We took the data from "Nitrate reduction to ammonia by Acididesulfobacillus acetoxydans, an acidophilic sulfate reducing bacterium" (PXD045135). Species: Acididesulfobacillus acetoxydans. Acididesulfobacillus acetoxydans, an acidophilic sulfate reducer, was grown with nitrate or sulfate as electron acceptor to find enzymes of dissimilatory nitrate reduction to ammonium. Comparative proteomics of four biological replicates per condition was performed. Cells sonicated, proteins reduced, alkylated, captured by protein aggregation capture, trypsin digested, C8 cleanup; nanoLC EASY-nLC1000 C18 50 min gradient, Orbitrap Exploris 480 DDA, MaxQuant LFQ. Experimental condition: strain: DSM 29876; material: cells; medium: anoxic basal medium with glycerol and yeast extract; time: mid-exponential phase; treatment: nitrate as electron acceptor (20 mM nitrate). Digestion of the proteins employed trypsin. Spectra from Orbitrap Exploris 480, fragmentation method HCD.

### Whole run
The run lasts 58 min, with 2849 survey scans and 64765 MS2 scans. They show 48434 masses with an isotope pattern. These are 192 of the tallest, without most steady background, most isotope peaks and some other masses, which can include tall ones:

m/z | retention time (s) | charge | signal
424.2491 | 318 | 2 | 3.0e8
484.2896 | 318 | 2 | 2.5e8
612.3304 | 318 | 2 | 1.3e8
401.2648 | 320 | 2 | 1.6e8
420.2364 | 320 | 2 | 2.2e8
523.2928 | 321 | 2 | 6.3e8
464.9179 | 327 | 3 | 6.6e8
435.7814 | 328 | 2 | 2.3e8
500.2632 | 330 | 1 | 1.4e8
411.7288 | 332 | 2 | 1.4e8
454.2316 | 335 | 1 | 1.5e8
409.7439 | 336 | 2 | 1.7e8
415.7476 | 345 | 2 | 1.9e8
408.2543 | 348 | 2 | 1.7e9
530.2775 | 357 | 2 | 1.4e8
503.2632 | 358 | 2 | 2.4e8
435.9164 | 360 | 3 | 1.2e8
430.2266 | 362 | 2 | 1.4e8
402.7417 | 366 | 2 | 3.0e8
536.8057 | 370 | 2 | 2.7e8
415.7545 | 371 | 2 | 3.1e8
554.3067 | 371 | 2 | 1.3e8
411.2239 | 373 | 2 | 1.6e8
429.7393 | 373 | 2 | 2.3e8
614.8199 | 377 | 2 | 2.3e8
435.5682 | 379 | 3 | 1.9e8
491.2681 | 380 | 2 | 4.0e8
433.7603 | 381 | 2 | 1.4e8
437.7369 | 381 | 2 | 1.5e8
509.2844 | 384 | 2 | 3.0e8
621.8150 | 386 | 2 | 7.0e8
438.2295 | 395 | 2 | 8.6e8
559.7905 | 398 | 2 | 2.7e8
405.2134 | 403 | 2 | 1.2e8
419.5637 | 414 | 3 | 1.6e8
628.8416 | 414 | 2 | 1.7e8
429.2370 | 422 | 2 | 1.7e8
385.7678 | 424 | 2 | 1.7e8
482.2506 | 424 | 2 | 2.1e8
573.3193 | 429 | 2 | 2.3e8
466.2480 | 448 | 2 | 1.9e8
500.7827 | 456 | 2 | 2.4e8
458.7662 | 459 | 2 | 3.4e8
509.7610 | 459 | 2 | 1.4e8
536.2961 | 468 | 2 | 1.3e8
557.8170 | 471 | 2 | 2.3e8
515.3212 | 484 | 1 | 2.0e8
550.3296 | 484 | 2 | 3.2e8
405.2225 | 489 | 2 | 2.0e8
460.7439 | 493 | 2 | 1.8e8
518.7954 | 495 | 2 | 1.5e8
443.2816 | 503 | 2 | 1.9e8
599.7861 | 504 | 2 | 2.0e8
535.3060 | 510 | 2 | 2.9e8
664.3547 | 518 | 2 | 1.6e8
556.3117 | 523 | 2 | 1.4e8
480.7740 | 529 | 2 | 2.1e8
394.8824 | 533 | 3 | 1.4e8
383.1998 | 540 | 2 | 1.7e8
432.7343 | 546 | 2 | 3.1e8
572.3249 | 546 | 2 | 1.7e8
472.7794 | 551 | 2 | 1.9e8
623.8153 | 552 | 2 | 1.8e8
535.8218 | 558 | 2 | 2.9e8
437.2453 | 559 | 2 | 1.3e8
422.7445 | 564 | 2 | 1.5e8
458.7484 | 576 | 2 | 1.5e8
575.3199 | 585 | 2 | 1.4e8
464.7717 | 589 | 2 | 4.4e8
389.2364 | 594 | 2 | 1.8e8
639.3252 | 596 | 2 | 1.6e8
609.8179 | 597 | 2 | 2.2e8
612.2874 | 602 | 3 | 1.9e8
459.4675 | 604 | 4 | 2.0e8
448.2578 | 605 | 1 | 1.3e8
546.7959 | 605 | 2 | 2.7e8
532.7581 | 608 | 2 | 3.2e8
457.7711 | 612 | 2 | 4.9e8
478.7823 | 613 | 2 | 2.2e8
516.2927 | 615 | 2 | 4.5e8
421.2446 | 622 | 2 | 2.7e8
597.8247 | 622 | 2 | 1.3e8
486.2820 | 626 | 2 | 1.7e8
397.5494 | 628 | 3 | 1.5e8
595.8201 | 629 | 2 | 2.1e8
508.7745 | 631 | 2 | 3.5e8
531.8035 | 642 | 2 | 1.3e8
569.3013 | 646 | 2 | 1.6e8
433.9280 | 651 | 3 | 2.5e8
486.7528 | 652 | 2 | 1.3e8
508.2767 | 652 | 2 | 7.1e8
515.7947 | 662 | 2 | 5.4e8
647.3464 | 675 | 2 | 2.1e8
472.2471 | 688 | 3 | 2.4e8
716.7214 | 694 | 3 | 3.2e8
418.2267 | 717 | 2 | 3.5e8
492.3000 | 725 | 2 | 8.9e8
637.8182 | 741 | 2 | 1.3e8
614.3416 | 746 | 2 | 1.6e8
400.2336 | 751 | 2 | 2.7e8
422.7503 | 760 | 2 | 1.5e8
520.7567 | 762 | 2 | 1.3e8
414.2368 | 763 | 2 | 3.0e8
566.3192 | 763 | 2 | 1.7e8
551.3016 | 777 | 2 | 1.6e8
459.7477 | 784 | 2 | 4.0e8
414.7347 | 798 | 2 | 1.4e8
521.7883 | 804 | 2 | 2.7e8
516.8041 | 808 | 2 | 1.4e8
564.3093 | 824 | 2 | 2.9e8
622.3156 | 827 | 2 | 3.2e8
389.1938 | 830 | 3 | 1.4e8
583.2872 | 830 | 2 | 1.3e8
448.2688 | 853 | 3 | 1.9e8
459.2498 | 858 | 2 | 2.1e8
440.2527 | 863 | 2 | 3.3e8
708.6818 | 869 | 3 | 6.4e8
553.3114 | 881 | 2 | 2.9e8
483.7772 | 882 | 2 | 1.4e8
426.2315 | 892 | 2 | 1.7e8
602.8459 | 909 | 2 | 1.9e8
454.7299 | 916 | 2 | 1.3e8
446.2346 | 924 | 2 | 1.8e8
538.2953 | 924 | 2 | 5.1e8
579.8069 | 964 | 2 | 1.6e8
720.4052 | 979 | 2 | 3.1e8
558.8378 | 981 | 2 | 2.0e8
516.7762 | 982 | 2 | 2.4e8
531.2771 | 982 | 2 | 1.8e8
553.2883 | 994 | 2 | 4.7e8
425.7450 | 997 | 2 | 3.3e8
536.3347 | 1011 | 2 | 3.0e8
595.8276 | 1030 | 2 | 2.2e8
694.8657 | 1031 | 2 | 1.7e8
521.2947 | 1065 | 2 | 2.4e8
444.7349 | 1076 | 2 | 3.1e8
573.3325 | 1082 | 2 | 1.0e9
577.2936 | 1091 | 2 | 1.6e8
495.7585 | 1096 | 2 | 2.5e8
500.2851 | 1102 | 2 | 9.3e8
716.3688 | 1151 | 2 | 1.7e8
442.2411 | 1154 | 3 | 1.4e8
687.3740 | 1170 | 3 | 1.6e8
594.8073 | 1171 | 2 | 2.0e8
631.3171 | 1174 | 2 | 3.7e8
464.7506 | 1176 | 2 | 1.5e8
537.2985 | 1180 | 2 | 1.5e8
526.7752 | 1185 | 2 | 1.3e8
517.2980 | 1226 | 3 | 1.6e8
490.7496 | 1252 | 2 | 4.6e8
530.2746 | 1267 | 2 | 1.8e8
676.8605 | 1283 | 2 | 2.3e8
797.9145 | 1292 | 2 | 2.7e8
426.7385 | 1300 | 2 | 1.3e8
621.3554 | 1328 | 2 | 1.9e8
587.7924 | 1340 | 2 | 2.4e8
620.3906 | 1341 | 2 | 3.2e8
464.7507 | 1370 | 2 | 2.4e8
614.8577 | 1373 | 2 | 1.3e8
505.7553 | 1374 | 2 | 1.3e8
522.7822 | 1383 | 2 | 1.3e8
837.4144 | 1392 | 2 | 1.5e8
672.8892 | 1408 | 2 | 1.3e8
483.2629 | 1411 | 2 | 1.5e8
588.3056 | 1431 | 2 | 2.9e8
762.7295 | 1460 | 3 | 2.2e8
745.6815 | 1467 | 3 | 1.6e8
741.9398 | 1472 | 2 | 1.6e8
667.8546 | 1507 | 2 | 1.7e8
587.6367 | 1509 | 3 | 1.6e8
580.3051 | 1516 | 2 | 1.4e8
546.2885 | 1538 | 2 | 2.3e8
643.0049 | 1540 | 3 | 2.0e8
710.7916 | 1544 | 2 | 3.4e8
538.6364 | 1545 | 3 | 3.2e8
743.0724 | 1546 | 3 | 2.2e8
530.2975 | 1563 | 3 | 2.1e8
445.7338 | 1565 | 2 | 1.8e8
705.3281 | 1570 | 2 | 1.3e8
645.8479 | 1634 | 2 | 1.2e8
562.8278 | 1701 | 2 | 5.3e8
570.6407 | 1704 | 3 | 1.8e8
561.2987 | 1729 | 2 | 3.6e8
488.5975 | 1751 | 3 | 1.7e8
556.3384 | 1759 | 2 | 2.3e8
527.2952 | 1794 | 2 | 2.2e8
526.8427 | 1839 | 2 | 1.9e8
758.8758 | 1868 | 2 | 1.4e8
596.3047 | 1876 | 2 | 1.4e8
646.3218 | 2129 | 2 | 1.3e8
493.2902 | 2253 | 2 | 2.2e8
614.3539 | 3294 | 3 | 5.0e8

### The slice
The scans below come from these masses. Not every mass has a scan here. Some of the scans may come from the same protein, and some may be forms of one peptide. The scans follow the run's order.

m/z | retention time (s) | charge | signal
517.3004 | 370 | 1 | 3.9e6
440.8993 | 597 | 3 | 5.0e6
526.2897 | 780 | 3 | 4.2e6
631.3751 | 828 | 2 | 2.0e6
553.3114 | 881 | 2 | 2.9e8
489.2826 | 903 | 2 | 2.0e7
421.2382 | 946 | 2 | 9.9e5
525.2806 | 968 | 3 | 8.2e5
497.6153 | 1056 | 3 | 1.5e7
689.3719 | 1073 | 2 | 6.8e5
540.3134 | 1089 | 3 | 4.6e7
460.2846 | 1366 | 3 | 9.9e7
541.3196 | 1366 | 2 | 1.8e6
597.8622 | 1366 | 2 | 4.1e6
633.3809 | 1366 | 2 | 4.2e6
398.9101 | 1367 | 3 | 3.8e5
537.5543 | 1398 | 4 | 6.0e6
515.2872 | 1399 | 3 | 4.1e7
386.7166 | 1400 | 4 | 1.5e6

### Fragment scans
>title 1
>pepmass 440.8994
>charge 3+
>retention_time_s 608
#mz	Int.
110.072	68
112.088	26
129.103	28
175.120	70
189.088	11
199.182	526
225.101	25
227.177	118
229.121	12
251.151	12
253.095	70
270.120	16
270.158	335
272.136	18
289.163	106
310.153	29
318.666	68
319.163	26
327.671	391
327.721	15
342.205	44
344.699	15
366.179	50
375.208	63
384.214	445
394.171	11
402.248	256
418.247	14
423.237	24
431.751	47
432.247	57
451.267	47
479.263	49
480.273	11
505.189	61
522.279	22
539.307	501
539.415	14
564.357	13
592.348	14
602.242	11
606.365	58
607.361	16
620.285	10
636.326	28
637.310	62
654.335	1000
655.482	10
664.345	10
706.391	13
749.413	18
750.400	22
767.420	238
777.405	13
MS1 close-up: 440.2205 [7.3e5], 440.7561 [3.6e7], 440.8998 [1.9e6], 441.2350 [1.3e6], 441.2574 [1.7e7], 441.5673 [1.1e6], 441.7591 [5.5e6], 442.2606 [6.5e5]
Peak assignments:
110.072,H immonium
129.103,y1-H2O+
253.095,b4++
505.189,b4+
602.242,b5+
606.365,y5+
Hits:
1) YHGM(ox)PLPSKFK [45%]

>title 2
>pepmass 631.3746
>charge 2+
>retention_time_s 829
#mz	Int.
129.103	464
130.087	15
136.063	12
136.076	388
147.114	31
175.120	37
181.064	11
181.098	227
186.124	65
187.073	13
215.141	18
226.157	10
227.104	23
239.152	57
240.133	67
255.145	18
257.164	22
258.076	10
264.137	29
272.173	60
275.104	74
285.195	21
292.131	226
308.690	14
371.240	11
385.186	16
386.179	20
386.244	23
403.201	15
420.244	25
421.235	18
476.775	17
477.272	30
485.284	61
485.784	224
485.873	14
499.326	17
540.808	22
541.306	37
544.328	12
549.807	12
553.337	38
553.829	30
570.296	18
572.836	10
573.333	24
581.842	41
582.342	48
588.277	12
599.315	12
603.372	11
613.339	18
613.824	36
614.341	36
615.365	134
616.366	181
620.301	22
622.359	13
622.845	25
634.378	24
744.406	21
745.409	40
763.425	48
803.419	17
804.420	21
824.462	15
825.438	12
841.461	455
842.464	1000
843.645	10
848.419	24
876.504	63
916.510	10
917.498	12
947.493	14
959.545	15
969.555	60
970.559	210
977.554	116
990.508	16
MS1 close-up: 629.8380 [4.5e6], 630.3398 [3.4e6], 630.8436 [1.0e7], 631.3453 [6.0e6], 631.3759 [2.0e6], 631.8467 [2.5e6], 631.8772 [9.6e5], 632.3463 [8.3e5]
Peak assignments:
129.103,a2+
130.087,y1-NH3+
147.114,y1+
285.195,b3+
308.690,y6-H2O++
386.244,b4+
420.244,y4+
499.326,b5+
544.328,y10-H2O++
549.807,b11-NH3++
553.337,y10++
572.836,y11-H2O++
573.333,y11-NH3++
581.842,y11++
582.342,y11++ isotope
616.366,y6-H2O+
622.359,p-H2O++
634.378,y6+
745.409,y7-H2O+
763.425,y7+
876.504,y8+
959.545,y9-H2O+
977.554,y9+
Hits:
1) VGKTLETLSSVK [99%]
Likely also present: YQKPEPFVPR (2+, m/z 630.84): y1+ 175.120, y2+ 272.173, b2+ 292.131, y5+ 615.365, y6+ 744.406, y7+ 841.461, y8+ 969.555

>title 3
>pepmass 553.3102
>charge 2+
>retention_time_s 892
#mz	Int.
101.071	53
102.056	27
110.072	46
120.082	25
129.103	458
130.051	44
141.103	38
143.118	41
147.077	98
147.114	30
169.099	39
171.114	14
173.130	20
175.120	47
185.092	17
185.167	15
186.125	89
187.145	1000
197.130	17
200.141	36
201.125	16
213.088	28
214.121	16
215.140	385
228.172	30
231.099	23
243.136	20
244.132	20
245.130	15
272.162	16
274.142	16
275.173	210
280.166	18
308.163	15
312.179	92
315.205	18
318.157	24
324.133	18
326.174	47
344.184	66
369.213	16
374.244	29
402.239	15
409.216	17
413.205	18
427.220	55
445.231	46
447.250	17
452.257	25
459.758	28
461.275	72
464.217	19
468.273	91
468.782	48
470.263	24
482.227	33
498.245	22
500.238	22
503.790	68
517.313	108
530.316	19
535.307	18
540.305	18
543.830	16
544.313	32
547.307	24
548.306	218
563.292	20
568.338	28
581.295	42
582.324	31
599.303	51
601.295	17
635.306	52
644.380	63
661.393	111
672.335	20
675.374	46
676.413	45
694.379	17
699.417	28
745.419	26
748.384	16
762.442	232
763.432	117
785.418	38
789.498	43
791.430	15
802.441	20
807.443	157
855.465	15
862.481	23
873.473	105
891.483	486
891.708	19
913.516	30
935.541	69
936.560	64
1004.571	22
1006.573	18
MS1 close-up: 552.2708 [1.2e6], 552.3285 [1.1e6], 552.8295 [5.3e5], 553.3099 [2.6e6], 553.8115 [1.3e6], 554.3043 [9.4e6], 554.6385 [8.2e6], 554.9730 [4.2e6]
Peak assignments:
101.071,Q immonium
102.056,E immonium
130.051,y1-NH3+
147.077,y1+
187.145,a2+
197.130,b2-H2O+
213.088,int ET-H2O
215.140,b2+
228.172,int VK
231.099,int ET
243.136,int LE
274.142,int SSV
275.173,y2+
315.205,int SVK
326.174,b3-H2O+
344.184,b3+
374.244,y3+
402.239,int SSVK
427.220,b4-H2O+
445.231,b4+
461.275,y4+
540.305,b5-H2O+
544.313,p-H2O++
548.306,y5+
661.393,y6+
745.419,y7-NH3+
762.442,y7+
873.473,y8-H2O+
891.483,y8+
1004.571,y9+
Hits:
1) TLETLSSVKQ [99%]
Likely also present: SLREDALKLHADHR (3+, m/z 554.30): y1+ 175.120, b2+ 201.125, y2+ 312.179, y4+ 498.245, b5+ 601.295, y5+ 635.306, b6+ 672.335, b7+ 785.418, b8+ 913.516

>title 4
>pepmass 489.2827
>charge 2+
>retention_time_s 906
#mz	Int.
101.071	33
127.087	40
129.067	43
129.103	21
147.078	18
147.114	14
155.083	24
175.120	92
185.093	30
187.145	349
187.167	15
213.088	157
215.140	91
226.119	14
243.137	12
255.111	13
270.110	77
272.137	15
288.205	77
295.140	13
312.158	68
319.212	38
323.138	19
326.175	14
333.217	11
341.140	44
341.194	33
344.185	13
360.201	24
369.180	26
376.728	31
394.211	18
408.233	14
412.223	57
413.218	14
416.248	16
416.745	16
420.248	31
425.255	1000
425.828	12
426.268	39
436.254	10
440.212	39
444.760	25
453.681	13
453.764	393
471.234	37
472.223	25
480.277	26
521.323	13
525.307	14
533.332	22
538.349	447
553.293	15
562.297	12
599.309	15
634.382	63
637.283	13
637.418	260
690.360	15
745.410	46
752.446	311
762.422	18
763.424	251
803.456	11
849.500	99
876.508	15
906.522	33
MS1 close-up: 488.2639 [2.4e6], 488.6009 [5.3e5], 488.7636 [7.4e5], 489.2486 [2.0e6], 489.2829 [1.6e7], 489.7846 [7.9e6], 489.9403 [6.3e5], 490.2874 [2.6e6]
Relative to scan 3, this peptide measures about 128.06 Da lighter. Recurring here: scan 3's b2+ and b3+. Shifted by that mass: that scan's y2+ to 147.114 (y1+ here), y4+ to 333.217 (y3+ here), y5+ to 420.248 (y4+ here), y6+ to 533.332 (y5+ here), y7+ to 634.382 (y6+ here).
Peak assignments:
129.103,y1-H2O+
147.114,y1+
187.145,a2+
215.140,b2+
326.175,b3-H2O+
333.217,y3+
344.185,b3+
420.248,y4+
480.277,p-H2O++
533.332,y5+
634.382,y6+
745.410,y7-H2O+
763.424,y7+
876.508,y8+
Hits:
1) TLETLSSVK [99%]

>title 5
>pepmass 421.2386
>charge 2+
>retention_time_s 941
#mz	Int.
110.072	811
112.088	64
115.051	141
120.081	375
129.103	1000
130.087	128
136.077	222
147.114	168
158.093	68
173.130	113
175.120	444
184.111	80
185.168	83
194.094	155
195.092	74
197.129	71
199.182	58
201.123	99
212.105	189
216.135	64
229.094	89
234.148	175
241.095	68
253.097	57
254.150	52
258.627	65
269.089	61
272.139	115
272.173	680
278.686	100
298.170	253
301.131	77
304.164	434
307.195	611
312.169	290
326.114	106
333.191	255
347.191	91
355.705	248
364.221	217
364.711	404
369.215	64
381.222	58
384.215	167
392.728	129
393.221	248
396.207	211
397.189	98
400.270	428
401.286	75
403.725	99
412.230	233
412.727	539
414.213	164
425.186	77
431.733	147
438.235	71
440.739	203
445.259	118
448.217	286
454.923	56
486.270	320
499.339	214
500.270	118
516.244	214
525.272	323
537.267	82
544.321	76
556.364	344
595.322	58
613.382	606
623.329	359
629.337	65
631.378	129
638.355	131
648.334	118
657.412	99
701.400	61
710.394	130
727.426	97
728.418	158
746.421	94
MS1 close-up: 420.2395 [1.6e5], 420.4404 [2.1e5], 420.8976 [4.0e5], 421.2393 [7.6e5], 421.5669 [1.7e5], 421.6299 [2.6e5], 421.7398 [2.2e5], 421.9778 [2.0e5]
Peak assignments:
112.088,R-NH3 immonium
115.051,b2+
158.093,y1-NH3+
175.120,y1+
229.094,b3+
269.089,b4-NH3+
272.173,y2+
278.686,y5++
307.195,y6++
326.114,b5-NH3+
355.705,y7-NH3++
364.221,y7++
384.215,y8-NH3++
392.728,y8++
400.270,y3+
412.230,p-H2O++
412.727,p-NH3++
425.186,b6-NH3+
499.339,y4+
556.364,y5+
613.382,y6+
710.394,y7-NH3+
727.426,y7+
Hits:
1) GGNGGVKPR [99%]

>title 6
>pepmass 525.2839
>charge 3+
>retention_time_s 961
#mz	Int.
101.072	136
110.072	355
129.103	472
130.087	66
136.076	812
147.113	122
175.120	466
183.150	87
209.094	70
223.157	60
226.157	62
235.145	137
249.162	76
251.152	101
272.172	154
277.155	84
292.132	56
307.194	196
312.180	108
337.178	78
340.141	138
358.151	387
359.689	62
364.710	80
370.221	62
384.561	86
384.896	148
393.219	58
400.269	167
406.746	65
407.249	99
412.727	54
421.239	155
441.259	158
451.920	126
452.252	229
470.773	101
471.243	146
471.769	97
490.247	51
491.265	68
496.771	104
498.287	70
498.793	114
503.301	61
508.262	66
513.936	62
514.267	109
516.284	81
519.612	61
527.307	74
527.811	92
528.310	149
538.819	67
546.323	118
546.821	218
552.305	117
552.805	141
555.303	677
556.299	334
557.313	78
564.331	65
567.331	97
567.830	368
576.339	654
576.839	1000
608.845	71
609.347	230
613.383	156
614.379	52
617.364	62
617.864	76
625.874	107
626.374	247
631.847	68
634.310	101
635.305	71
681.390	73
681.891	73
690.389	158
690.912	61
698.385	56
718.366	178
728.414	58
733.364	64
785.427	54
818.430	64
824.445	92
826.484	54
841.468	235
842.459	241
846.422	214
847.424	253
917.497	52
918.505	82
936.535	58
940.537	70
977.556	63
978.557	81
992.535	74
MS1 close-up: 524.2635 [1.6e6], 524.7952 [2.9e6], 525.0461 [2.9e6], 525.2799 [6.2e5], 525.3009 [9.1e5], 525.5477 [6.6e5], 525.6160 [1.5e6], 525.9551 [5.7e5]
Relative to scan 5, this peptide measures about 732.37 Da heavier. Recurring here: scan 5's y1+, y2+, y3+, y6+ and y6++. Moved by the same mass: that scan's b2+ to 847.424 (b8+ here).
Peak assignments:
110.072,H immonium
136.076,Y immonium
175.120,y1+
272.172,y2+
307.194,y6++
340.141,b3-H2O+
358.151,b3+
400.269,y3+
412.727,y9-NH3++
421.239,y9++
451.920,y13+++
470.773,y10++
471.243,b4+
519.612,p-NH3+++
552.305,y11++
552.805,y11++ isotope
608.845,y12++
613.383,y6+
634.310,b5+
733.364,b6+
824.445,y9-NH3+
841.468,y9+
847.424,b8+
940.537,y10+
Hits:
1) GYHLYVGGNGGVKPR [99%]
Likely also present: RVGGANYQVPIEVRPERR (4+, m/z 524.79): b4+ 370.221, b5+ 441.259, b6+ 555.303, b7+ 718.366, b8+ 846.422

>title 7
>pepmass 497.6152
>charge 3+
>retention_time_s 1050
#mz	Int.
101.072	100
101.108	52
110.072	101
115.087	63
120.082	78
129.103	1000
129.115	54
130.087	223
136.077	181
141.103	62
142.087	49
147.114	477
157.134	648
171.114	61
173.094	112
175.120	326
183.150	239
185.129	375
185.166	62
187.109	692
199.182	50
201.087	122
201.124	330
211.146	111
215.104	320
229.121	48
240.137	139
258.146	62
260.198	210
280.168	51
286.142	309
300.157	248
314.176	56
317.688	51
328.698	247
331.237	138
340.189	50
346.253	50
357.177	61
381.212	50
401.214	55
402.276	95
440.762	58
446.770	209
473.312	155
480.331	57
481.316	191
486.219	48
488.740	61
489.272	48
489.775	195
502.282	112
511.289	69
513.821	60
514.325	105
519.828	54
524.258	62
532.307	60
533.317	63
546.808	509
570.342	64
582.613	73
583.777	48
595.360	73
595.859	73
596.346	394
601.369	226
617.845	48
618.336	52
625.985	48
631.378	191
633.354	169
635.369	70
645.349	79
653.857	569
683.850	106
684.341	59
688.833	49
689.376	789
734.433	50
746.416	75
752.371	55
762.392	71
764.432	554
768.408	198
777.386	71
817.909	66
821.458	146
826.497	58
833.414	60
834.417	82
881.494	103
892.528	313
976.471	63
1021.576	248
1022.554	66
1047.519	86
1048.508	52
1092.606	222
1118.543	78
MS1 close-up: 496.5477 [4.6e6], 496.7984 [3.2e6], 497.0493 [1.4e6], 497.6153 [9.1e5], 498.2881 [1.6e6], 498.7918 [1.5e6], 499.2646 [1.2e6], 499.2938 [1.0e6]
Peak assignments:
101.072,Q immonium
101.108,K immonium
129.103,y1-H2O+
130.087,y1-NH3+
136.077,Y immonium
147.114,y1+
157.134,a2+
171.114,int VA
173.094,int AE-CO
185.129,b2+
187.109,int DV-CO
201.087,int AE
215.104,int DV
240.137,int EK-H2O
258.146,int EK
260.198,y2+
286.142,int ADV
300.157,b3+
331.237,y3+
357.177,int ADVA
381.212,b4-H2O+
402.276,y4+
446.770,y8++
473.312,y5+
502.282,y9-H2O++
511.289,y9++
546.808,y10++
596.346,y11++
601.369,y6+
645.349,y12-NH3++
653.857,y12++
689.376,y13++
764.432,y7+
892.528,y8+
1021.576,y9+
1092.606,y10+
Hits:
1) IADVAEKYQAAALK [99%]

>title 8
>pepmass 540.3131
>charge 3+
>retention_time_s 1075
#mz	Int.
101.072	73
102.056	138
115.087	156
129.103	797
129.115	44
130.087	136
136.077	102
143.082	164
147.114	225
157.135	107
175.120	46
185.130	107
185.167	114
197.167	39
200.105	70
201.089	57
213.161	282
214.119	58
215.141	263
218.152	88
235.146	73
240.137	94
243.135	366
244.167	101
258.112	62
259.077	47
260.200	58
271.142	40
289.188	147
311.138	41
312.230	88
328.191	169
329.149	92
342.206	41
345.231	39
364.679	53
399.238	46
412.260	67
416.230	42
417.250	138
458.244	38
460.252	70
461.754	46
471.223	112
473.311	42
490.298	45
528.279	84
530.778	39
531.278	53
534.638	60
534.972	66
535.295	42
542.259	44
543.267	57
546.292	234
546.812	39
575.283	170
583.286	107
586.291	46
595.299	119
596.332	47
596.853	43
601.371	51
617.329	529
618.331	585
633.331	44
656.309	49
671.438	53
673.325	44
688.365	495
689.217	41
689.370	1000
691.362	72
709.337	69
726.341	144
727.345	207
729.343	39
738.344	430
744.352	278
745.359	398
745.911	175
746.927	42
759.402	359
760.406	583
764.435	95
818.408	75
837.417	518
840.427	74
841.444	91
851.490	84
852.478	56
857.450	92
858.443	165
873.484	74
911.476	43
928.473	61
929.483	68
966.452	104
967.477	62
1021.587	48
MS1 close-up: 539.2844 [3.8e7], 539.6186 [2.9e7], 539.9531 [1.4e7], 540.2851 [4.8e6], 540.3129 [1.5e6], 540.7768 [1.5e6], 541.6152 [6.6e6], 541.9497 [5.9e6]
Against scan 7, this peptide measures about 128.09 Da heavier. Recurring here: that scan's y2+, y5+, y6+, y7+, y9+, y10++, y11++ and y13++.
Peak assignments:
101.072,Q immonium
102.056,E immonium
129.103,y1-H2O+
130.087,y1-NH3+
136.077,Y immonium
147.114,y1+
260.200,y2+
473.311,y5+
534.638,p-NH3+++
534.972,p-NH3+++ isotope
546.812,y10++
596.332,y11++
601.371,y6+
689.370,y13++
745.911,y14++
764.435,y7+
1021.587,y9+
Hits:
1) KIADVAEKYQAAALK [90%]
Likely also present: EKAQESALAAAEQAAK (3+, m/z 539.28): y2+ 218.152, y3+ 289.188, y4+ 417.250, y5+ 546.292, y6+ 617.329, y7+ 688.365, b7+ 744.352, y8+ 759.402, b9+ 928.473

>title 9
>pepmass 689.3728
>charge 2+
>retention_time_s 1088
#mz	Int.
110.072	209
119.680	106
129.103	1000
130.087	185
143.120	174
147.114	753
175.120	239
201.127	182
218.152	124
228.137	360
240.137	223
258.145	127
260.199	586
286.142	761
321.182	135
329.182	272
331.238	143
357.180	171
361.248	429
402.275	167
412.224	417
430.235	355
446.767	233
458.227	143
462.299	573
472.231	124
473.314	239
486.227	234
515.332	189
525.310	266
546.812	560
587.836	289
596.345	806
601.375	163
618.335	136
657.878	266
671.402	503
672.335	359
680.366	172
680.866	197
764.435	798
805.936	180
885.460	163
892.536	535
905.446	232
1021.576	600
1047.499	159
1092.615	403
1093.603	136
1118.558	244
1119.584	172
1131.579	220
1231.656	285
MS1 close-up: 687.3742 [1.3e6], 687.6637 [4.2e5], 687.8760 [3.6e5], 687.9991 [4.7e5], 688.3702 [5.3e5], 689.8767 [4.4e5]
Compared with scan 7, this peptide measures about 113.09 Da lighter. The peaks in common include scan 7's y6+, y7+, y8+, y8++, y9+, y10+, y10++ and y11++.
Peak assignments:
129.103,y1-H2O+
130.087,y1-NH3+
147.114,y1+
258.145,a3+
260.199,y2+
286.142,b3+
329.182,a4+
331.238,y3+
357.180,b4+
402.275,y4+
446.767,y8++
458.227,a5+
473.314,y5+
486.227,b5+
546.812,y10++
587.836,y11-NH3++
596.345,y11++
601.375,y6+
680.366,p-H2O++
680.866,p-NH3++
764.435,y7+
892.536,y8+
905.446,b8+
1021.576,y9+
1092.615,y10+
1118.558,b11+
1231.656,b12+
Hits:
1) ADVAEKYQAAALK [99%]

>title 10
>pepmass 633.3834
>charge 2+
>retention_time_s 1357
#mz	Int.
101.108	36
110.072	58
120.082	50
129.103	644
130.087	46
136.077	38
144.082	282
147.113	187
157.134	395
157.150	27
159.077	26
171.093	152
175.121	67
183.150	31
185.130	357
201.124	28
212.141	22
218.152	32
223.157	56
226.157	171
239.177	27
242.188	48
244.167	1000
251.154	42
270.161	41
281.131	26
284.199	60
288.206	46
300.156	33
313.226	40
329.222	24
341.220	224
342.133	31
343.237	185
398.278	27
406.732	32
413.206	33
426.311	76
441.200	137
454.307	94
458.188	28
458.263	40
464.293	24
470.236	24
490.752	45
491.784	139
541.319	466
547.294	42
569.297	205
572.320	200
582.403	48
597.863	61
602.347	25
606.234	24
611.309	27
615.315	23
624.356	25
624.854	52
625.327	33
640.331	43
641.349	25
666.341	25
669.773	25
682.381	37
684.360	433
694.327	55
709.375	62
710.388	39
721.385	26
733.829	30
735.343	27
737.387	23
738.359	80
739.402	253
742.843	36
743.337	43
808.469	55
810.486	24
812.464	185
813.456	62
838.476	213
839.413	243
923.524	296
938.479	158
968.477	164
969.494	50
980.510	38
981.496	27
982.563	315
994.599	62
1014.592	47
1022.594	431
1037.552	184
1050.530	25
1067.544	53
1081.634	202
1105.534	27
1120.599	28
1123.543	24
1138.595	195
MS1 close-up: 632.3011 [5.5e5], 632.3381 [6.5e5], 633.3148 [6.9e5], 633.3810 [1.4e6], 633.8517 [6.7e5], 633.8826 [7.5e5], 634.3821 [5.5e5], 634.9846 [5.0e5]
Peak assignments:
101.108,K immonium
129.103,y1-H2O+
130.087,y1-NH3+
147.113,y1+
157.134,a2+
185.130,b2+
226.157,y2-H2O+
242.188,int LK
244.167,y2+
284.199,b3+
313.226,a4+
341.220,b4+
342.133,int PED
343.237,y3+
398.278,int VGLK
406.732,y7++
426.311,a5+
441.200,int PEDV
454.307,b5+
458.263,y4+
491.784,y9++
541.319,y10++
569.297,y5-H2O+
582.403,b6+
597.863,y11++
684.360,y6+
812.464,y7+
923.524,b9+
982.563,y9+
994.599,a10+
1022.594,b10+
1081.634,y10+
Hits:
1) AIVGLKPEDVPK [99%]

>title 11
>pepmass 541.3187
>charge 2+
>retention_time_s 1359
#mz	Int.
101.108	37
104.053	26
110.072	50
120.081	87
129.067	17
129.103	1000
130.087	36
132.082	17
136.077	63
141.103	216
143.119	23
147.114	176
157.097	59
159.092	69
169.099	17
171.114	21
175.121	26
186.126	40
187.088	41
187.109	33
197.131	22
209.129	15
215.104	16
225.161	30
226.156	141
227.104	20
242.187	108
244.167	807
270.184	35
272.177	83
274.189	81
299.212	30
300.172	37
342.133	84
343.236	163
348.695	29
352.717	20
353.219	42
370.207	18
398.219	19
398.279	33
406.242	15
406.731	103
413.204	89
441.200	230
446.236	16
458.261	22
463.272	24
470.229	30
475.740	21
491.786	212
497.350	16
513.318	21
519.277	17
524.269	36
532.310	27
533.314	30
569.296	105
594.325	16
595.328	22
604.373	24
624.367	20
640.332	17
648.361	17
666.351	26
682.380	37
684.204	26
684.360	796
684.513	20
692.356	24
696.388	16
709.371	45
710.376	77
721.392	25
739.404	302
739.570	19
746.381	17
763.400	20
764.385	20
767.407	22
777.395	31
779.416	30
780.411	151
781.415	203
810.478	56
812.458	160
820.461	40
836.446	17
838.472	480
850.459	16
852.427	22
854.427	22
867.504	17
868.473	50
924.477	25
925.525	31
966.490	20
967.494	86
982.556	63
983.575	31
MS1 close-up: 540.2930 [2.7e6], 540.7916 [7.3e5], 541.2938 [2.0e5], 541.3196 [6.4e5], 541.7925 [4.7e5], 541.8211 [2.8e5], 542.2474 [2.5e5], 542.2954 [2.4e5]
Compared with scan 10, this peptide measures about 184.13 Da lighter. The two peak together, so the shorter may have broken off the longer in the ion source. Shared peaks include that scan's y2+, y3+, y4+, y6+, y7+, y7++, y9+ and y9++. Moved by the same mass: that scan's b5+ to 270.184 (b3+ here), b6+ to 398.279 (b4+ here), b9+ to 739.404 (b7+ here), b10+ to 838.472 (b8+ here).
Peak assignments:
101.108,K immonium
129.103,a2+
130.087,y1-NH3+
143.119,int GL-CO
147.114,y1+
157.097,b2+
171.114,int GL
187.109,int DV-CO
197.131,int VP
215.104,int DV
226.156,y2-H2O+
227.104,int PE
242.187,a3+
244.167,y2+
270.184,b3+
299.212,int GLK
342.133,int PED
343.236,y3+
370.207,b7++
398.219,y7-NH3++
398.279,b4+
406.731,y7++
441.200,int PEDV
458.261,y4+
463.272,y8++
470.229,int KPED
491.786,y9++
532.310,p-H2O++
569.296,y5-H2O+
624.367,b6+
666.351,y6-H2O+
684.360,y6+
721.392,b7-H2O+
739.404,b7+
810.478,a8+
812.458,y7+
820.461,b8-H2O+
838.472,b8+
982.556,y9+
Hits:
1) VGLKPEDVPK [99%]

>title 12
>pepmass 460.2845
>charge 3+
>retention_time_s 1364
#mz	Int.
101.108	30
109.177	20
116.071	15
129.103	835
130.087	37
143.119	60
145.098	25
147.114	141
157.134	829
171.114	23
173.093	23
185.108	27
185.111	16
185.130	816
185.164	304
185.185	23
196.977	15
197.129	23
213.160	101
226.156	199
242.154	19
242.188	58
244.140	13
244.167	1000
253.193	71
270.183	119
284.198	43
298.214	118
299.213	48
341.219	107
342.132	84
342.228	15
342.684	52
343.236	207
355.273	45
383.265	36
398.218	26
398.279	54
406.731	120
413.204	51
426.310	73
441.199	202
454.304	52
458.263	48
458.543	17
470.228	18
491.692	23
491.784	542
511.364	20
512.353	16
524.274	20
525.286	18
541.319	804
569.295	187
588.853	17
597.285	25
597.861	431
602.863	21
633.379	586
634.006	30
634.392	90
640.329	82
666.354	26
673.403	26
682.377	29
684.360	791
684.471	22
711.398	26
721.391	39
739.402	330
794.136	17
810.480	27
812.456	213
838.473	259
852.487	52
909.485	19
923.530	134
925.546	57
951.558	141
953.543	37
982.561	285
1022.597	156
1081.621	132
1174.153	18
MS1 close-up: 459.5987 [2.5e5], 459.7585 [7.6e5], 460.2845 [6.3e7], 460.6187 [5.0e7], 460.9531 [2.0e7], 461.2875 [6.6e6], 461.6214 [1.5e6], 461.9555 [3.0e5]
Against scan 10, this peptide measures about 113.08 Da heavier. The two peak together, so the shorter may have broken off the longer in the ion source. Shared peaks include scan 10's y6+, y7+, y7++, y9+, y9++, y10+, y10++ and y11++. Moved by the same mass: scan 10's b2+ to 298.214 (b3+ here), b4+ to 454.304 (b5+ here).
Peak assignments:
101.108,K immonium
129.103,y1-H2O+
130.087,y1-NH3+
143.119,int GL-CO
147.114,y1+
157.134,a2+
171.114,int GL
185.130,b2+
185.164,int IV-CO
197.129,int VP
213.160,int IV
226.156,y2-H2O+
242.188,int LK
244.167,y2+
270.183,int IVG
284.198,int AIV
298.214,b3+
341.219,int AIVG
342.132,int PED
342.684,y6++
343.236,y3+
383.265,int IVGL
398.218,y7-NH3++
398.279,int VGLK
406.731,y7++
426.310,a5+
441.199,int PEDV
454.304,b5+
458.263,y4+
470.228,int KPED
491.784,y9++
541.319,y10++
569.295,y5-H2O+
588.853,y11-H2O++
597.861,y11++
633.379,y12++
666.354,y6-H2O+
684.360,y6+
812.456,y7+
925.546,y8+
982.561,y9+
1081.621,y10+
Hits:
1) IAIVGLKPEDVPK [99%]

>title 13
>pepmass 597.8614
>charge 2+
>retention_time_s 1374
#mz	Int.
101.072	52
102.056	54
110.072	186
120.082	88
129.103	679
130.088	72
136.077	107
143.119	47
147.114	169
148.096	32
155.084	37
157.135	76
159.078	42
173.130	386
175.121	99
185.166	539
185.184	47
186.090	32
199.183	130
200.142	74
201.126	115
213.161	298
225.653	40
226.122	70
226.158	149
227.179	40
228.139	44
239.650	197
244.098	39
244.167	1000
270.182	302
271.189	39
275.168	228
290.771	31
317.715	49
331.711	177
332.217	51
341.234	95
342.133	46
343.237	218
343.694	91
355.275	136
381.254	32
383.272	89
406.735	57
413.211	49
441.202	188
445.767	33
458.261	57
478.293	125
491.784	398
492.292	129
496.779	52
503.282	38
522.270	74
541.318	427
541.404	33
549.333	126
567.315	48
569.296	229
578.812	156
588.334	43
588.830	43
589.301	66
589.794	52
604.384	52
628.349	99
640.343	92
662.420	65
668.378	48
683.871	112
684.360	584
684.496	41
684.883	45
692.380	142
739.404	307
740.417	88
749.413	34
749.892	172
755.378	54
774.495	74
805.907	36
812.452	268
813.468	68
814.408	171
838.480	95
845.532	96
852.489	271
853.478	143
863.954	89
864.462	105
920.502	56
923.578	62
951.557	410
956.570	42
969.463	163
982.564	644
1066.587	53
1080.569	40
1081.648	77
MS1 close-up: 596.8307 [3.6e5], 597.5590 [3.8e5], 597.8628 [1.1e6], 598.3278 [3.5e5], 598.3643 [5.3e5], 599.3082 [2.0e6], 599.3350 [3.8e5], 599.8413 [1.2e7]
Compared with scan 10, the neutral mass is about 71.04 Da lighter. The two peak together, so the shorter may have broken off the longer in the ion source. Recurring here: scan 10's y3+, y4+, y6+, y7+, y7++, y9+, y9++ and y10++. Shifted by that mass: that scan's b3+ to 213.161 (b2+ here), b4+ to 270.182 (b3+ here), b5+ to 383.272 (b4+ here), b9+ to 852.489 (b8+ here), b10+ to 951.557 (b9+ here).
Peak assignments:
102.056,E immonium
129.103,y1-H2O+
130.088,y1-NH3+
147.114,y1+
185.166,a2+
213.161,b2+
226.158,y2-H2O+
244.167,y2+
270.182,b3+
342.133,int PED
343.237,y3+
355.275,a4+
383.272,b4+
406.735,y7++
441.202,int PEDV
458.261,y4+
491.784,y9++
541.318,y10++
569.296,y5-H2O+
684.360,y6+
812.452,y7+
852.489,b8+
951.557,b9+
982.564,y9+
Hits:
1) IVGLKPEDVPK [99%]

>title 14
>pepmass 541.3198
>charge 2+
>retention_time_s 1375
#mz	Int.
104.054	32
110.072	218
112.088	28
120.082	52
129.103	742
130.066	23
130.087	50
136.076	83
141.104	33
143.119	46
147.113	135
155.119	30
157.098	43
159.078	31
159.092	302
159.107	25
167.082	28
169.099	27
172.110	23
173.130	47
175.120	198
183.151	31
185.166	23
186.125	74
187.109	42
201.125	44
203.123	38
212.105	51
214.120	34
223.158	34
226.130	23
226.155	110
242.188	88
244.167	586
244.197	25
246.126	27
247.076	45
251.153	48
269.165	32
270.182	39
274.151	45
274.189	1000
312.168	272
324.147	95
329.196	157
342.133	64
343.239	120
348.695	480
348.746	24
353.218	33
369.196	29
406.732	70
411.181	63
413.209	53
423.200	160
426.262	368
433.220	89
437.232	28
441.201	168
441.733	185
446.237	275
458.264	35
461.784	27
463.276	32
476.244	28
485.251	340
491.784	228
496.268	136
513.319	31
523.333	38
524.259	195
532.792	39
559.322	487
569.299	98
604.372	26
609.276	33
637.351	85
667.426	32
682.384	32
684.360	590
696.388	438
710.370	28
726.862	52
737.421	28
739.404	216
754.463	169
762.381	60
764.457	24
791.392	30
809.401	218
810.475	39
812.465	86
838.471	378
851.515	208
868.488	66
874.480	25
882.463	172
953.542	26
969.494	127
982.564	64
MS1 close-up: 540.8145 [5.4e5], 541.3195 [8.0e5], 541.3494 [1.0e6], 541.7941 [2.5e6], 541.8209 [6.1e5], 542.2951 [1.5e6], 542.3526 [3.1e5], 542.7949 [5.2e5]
Same precursor as scan 11 and at about the same time. The peaks in common include that scan's y3+, y4+, y6+, y7+, y7++, y8++, y9+ and y9++.
Peak assignments:
129.103,a2+
130.087,y1-NH3+
147.113,y1+
157.098,b2+
226.155,y2-H2O+
242.188,a3+
244.167,y2+
270.182,b3+
342.133,int PED
343.239,y3+
406.732,y7++
441.201,int PEDV
458.264,y4+
463.276,y8++
491.784,y9++
569.299,y5-H2O+
684.360,y6+
739.404,b7+
810.475,a8+
812.465,y7+
838.471,b8+
982.564,y9+
Hits:
1) VGLKPEDVPK [99%]

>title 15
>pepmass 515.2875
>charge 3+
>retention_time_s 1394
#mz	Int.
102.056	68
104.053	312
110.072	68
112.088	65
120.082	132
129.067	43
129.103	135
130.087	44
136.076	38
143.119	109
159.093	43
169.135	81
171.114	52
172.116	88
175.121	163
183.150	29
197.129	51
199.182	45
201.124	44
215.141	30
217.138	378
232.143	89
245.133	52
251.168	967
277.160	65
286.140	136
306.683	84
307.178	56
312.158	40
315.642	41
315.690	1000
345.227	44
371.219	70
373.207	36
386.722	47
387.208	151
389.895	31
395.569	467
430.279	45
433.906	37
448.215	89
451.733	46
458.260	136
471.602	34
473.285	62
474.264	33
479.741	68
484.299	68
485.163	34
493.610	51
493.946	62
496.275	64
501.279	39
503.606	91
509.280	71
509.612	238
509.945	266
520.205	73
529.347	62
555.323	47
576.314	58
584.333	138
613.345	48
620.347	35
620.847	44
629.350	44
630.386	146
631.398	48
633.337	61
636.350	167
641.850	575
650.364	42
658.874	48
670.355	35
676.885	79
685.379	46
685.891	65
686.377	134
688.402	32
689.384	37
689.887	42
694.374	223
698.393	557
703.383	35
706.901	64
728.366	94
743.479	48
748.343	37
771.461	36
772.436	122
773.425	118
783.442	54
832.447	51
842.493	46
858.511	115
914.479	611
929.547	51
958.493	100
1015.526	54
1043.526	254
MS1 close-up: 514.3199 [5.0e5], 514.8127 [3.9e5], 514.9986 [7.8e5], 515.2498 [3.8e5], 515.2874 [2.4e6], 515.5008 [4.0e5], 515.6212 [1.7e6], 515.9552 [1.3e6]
Peak assignments:
102.056,E immonium
104.053,M immonium
112.088,R-NH3 immonium
143.119,int LG-CO
171.114,int LG
175.121,y1+
217.138,a2+
232.143,y2+
245.133,b2+
251.168,y4++
286.140,int GLD
306.683,y5-H2O++
307.178,y5-NH3++
315.690,y5++
371.219,y3-NH3+
373.207,y6++
395.569,y10+++
458.260,y8++
484.299,y4-NH3+
509.280,p-H2O+++
509.612,p-NH3+++
509.945,p-NH3+++ isotope
584.333,y10-NH3++
613.345,y5-NH3+
629.350,b5+
630.386,y5+
641.850,y11-NH3++
650.364,y11++
685.379,b12++
686.377,b6+
698.393,y12-NH3++
706.901,y12++
728.366,y6-NH3+
914.479,b8+
1015.526,a9+
1043.526,b9+
Hits:
1) MLDRLGLDELRGR [99%]

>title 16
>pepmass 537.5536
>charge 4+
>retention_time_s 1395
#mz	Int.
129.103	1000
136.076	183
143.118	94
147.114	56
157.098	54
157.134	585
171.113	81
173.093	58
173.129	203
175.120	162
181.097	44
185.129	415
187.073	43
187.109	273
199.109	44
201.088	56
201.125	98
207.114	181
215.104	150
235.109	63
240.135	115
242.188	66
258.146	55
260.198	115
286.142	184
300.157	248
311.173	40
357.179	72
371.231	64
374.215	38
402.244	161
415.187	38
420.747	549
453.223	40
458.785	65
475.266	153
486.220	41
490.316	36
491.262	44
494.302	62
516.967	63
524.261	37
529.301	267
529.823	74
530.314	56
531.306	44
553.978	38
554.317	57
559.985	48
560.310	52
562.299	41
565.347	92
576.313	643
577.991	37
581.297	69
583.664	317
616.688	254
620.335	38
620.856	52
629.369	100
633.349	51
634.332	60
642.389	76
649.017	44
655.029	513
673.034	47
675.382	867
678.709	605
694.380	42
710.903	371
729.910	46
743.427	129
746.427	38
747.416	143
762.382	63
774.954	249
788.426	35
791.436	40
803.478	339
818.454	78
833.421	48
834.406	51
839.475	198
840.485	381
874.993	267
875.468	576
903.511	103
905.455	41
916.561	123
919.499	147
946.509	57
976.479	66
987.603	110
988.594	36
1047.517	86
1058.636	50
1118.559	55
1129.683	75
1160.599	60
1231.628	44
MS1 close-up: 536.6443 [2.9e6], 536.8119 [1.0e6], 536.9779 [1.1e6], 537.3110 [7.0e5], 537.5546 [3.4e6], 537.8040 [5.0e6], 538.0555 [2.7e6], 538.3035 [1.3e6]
Relative to scan 7, this peptide measures about 656.36 Da heavier. The peaks in common include scan 7's b2+ and b3+. Moved by the same mass: that scan's y1+ to 803.478 (y7+ here), y2+ to 916.561 (y8+ here), y3+ to 987.603 (y9+ here), y4+ to 1058.636 (y10+ here), y5+ to 1129.683 (y11+ here).
Peak assignments:
136.076,Y immonium
143.118,int VA-CO
157.134,a2+
171.113,int VA
173.093,int TA
173.129,int VT-CO
175.120,y1+
185.129,b2+
187.073,int AD
187.109,int DV-CO
201.088,int AE
201.125,int VT
215.104,int DV
242.188,int LK
286.142,int ADV
300.157,b3+
357.179,int ADVA
374.215,y3+
402.244,y7++
415.187,int DVAE
458.785,y8++
475.266,y4+
491.262,int KYQA
494.302,y9++
516.967,y14+++
529.823,y10++
559.985,y15+++
565.347,y11++
576.313,y5+
581.297,b6-H2O+
583.664,y16+++
616.688,y17+++
620.856,y12-NH3++
629.369,y12++
655.029,y18+++
675.382,y6+
678.709,y19+++
710.903,y13++
774.954,y14++
803.478,y7+
839.475,y15++
874.993,y16++
916.561,y8+
987.603,y9+
1058.636,y10+
1129.683,y11+
1160.599,b11+
1231.628,b12+
Hits:
1) IADVAEKYQAAALKVTTAQR [99%]
Likely also present: GVTALQMDIK (2+, m/z 538.30): y1+ 147.114, b2+ 157.098, b3+ 258.146, y2+ 260.198, y6+ 747.416, y7+ 818.454, y8+ 919.499

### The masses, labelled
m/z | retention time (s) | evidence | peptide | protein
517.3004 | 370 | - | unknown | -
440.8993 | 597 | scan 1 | YHGM(ox)PLPSKFK (only a guess) | Sulfite reductase (NADPH) (A0A8S0VWS6), if the peptide is right
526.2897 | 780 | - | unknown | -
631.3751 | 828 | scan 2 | VGKTLETLSSVK | Sulfite reductase (NADPH) (A0A8S0VWS6)
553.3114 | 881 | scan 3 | TLETLSSVKQ | Sulfite reductase (NADPH) (A0A8S0VWS6)
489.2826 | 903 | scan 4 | TLETLSSVK | Sulfite reductase (NADPH) (A0A8S0VWS6)
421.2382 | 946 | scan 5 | GGNGGVKPR | Sulfite reductase (NADPH) (A0A8S0VWS6)
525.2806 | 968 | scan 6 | GYHLYVGGNGGVKPR | Sulfite reductase (NADPH) (A0A8S0VWS6)
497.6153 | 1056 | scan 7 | IADVAEKYQAAALK | Sulfite reductase (NADPH) (A0A8S0VWS6)
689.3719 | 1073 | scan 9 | ADVAEKYQAAALK | Sulfite reductase (NADPH) (A0A8S0VWS6)
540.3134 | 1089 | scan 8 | KIADVAEKYQAAALK | Sulfite reductase (NADPH) (A0A8S0VWS6)
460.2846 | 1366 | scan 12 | IAIVGLKPEDVPK | Sulfite reductase (NADPH) (A0A8S0VWS6)
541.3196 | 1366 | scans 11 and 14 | VGLKPEDVPK | Sulfite reductase (NADPH) (A0A8S0VWS6)
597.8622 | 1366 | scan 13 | IVGLKPEDVPK | Sulfite reductase (NADPH) (A0A8S0VWS6)
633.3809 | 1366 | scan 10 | AIVGLKPEDVPK | Sulfite reductase (NADPH) (A0A8S0VWS6)
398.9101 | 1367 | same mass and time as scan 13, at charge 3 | IVGLKPEDVPK | Sulfite reductase (NADPH) (A0A8S0VWS6)
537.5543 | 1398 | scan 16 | IADVAEKYQAAALKVTTAQR | Sulfite reductase (NADPH) (A0A8S0VWS6)
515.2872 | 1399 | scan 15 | MLDRLGLDELRGR | Sulfite reductase (NADPH) (A0A8S0VWS6)
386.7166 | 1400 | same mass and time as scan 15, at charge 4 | MLDRLGLDELRGR | Sulfite reductase (NADPH) (A0A8S0VWS6)

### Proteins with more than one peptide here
- Scans 2, 3, 4, 5, 6, 7, 8, 9, 10, 11, 12, 13, 14, 15 and 16: 14 peptides of Sulfite reductase (NADPH) (DEACI_1836, A0A8S0VWS6). These scans cover residues 107-140, 223-237 and 275-300 of its 300 residues. Scan 1 may belong here too.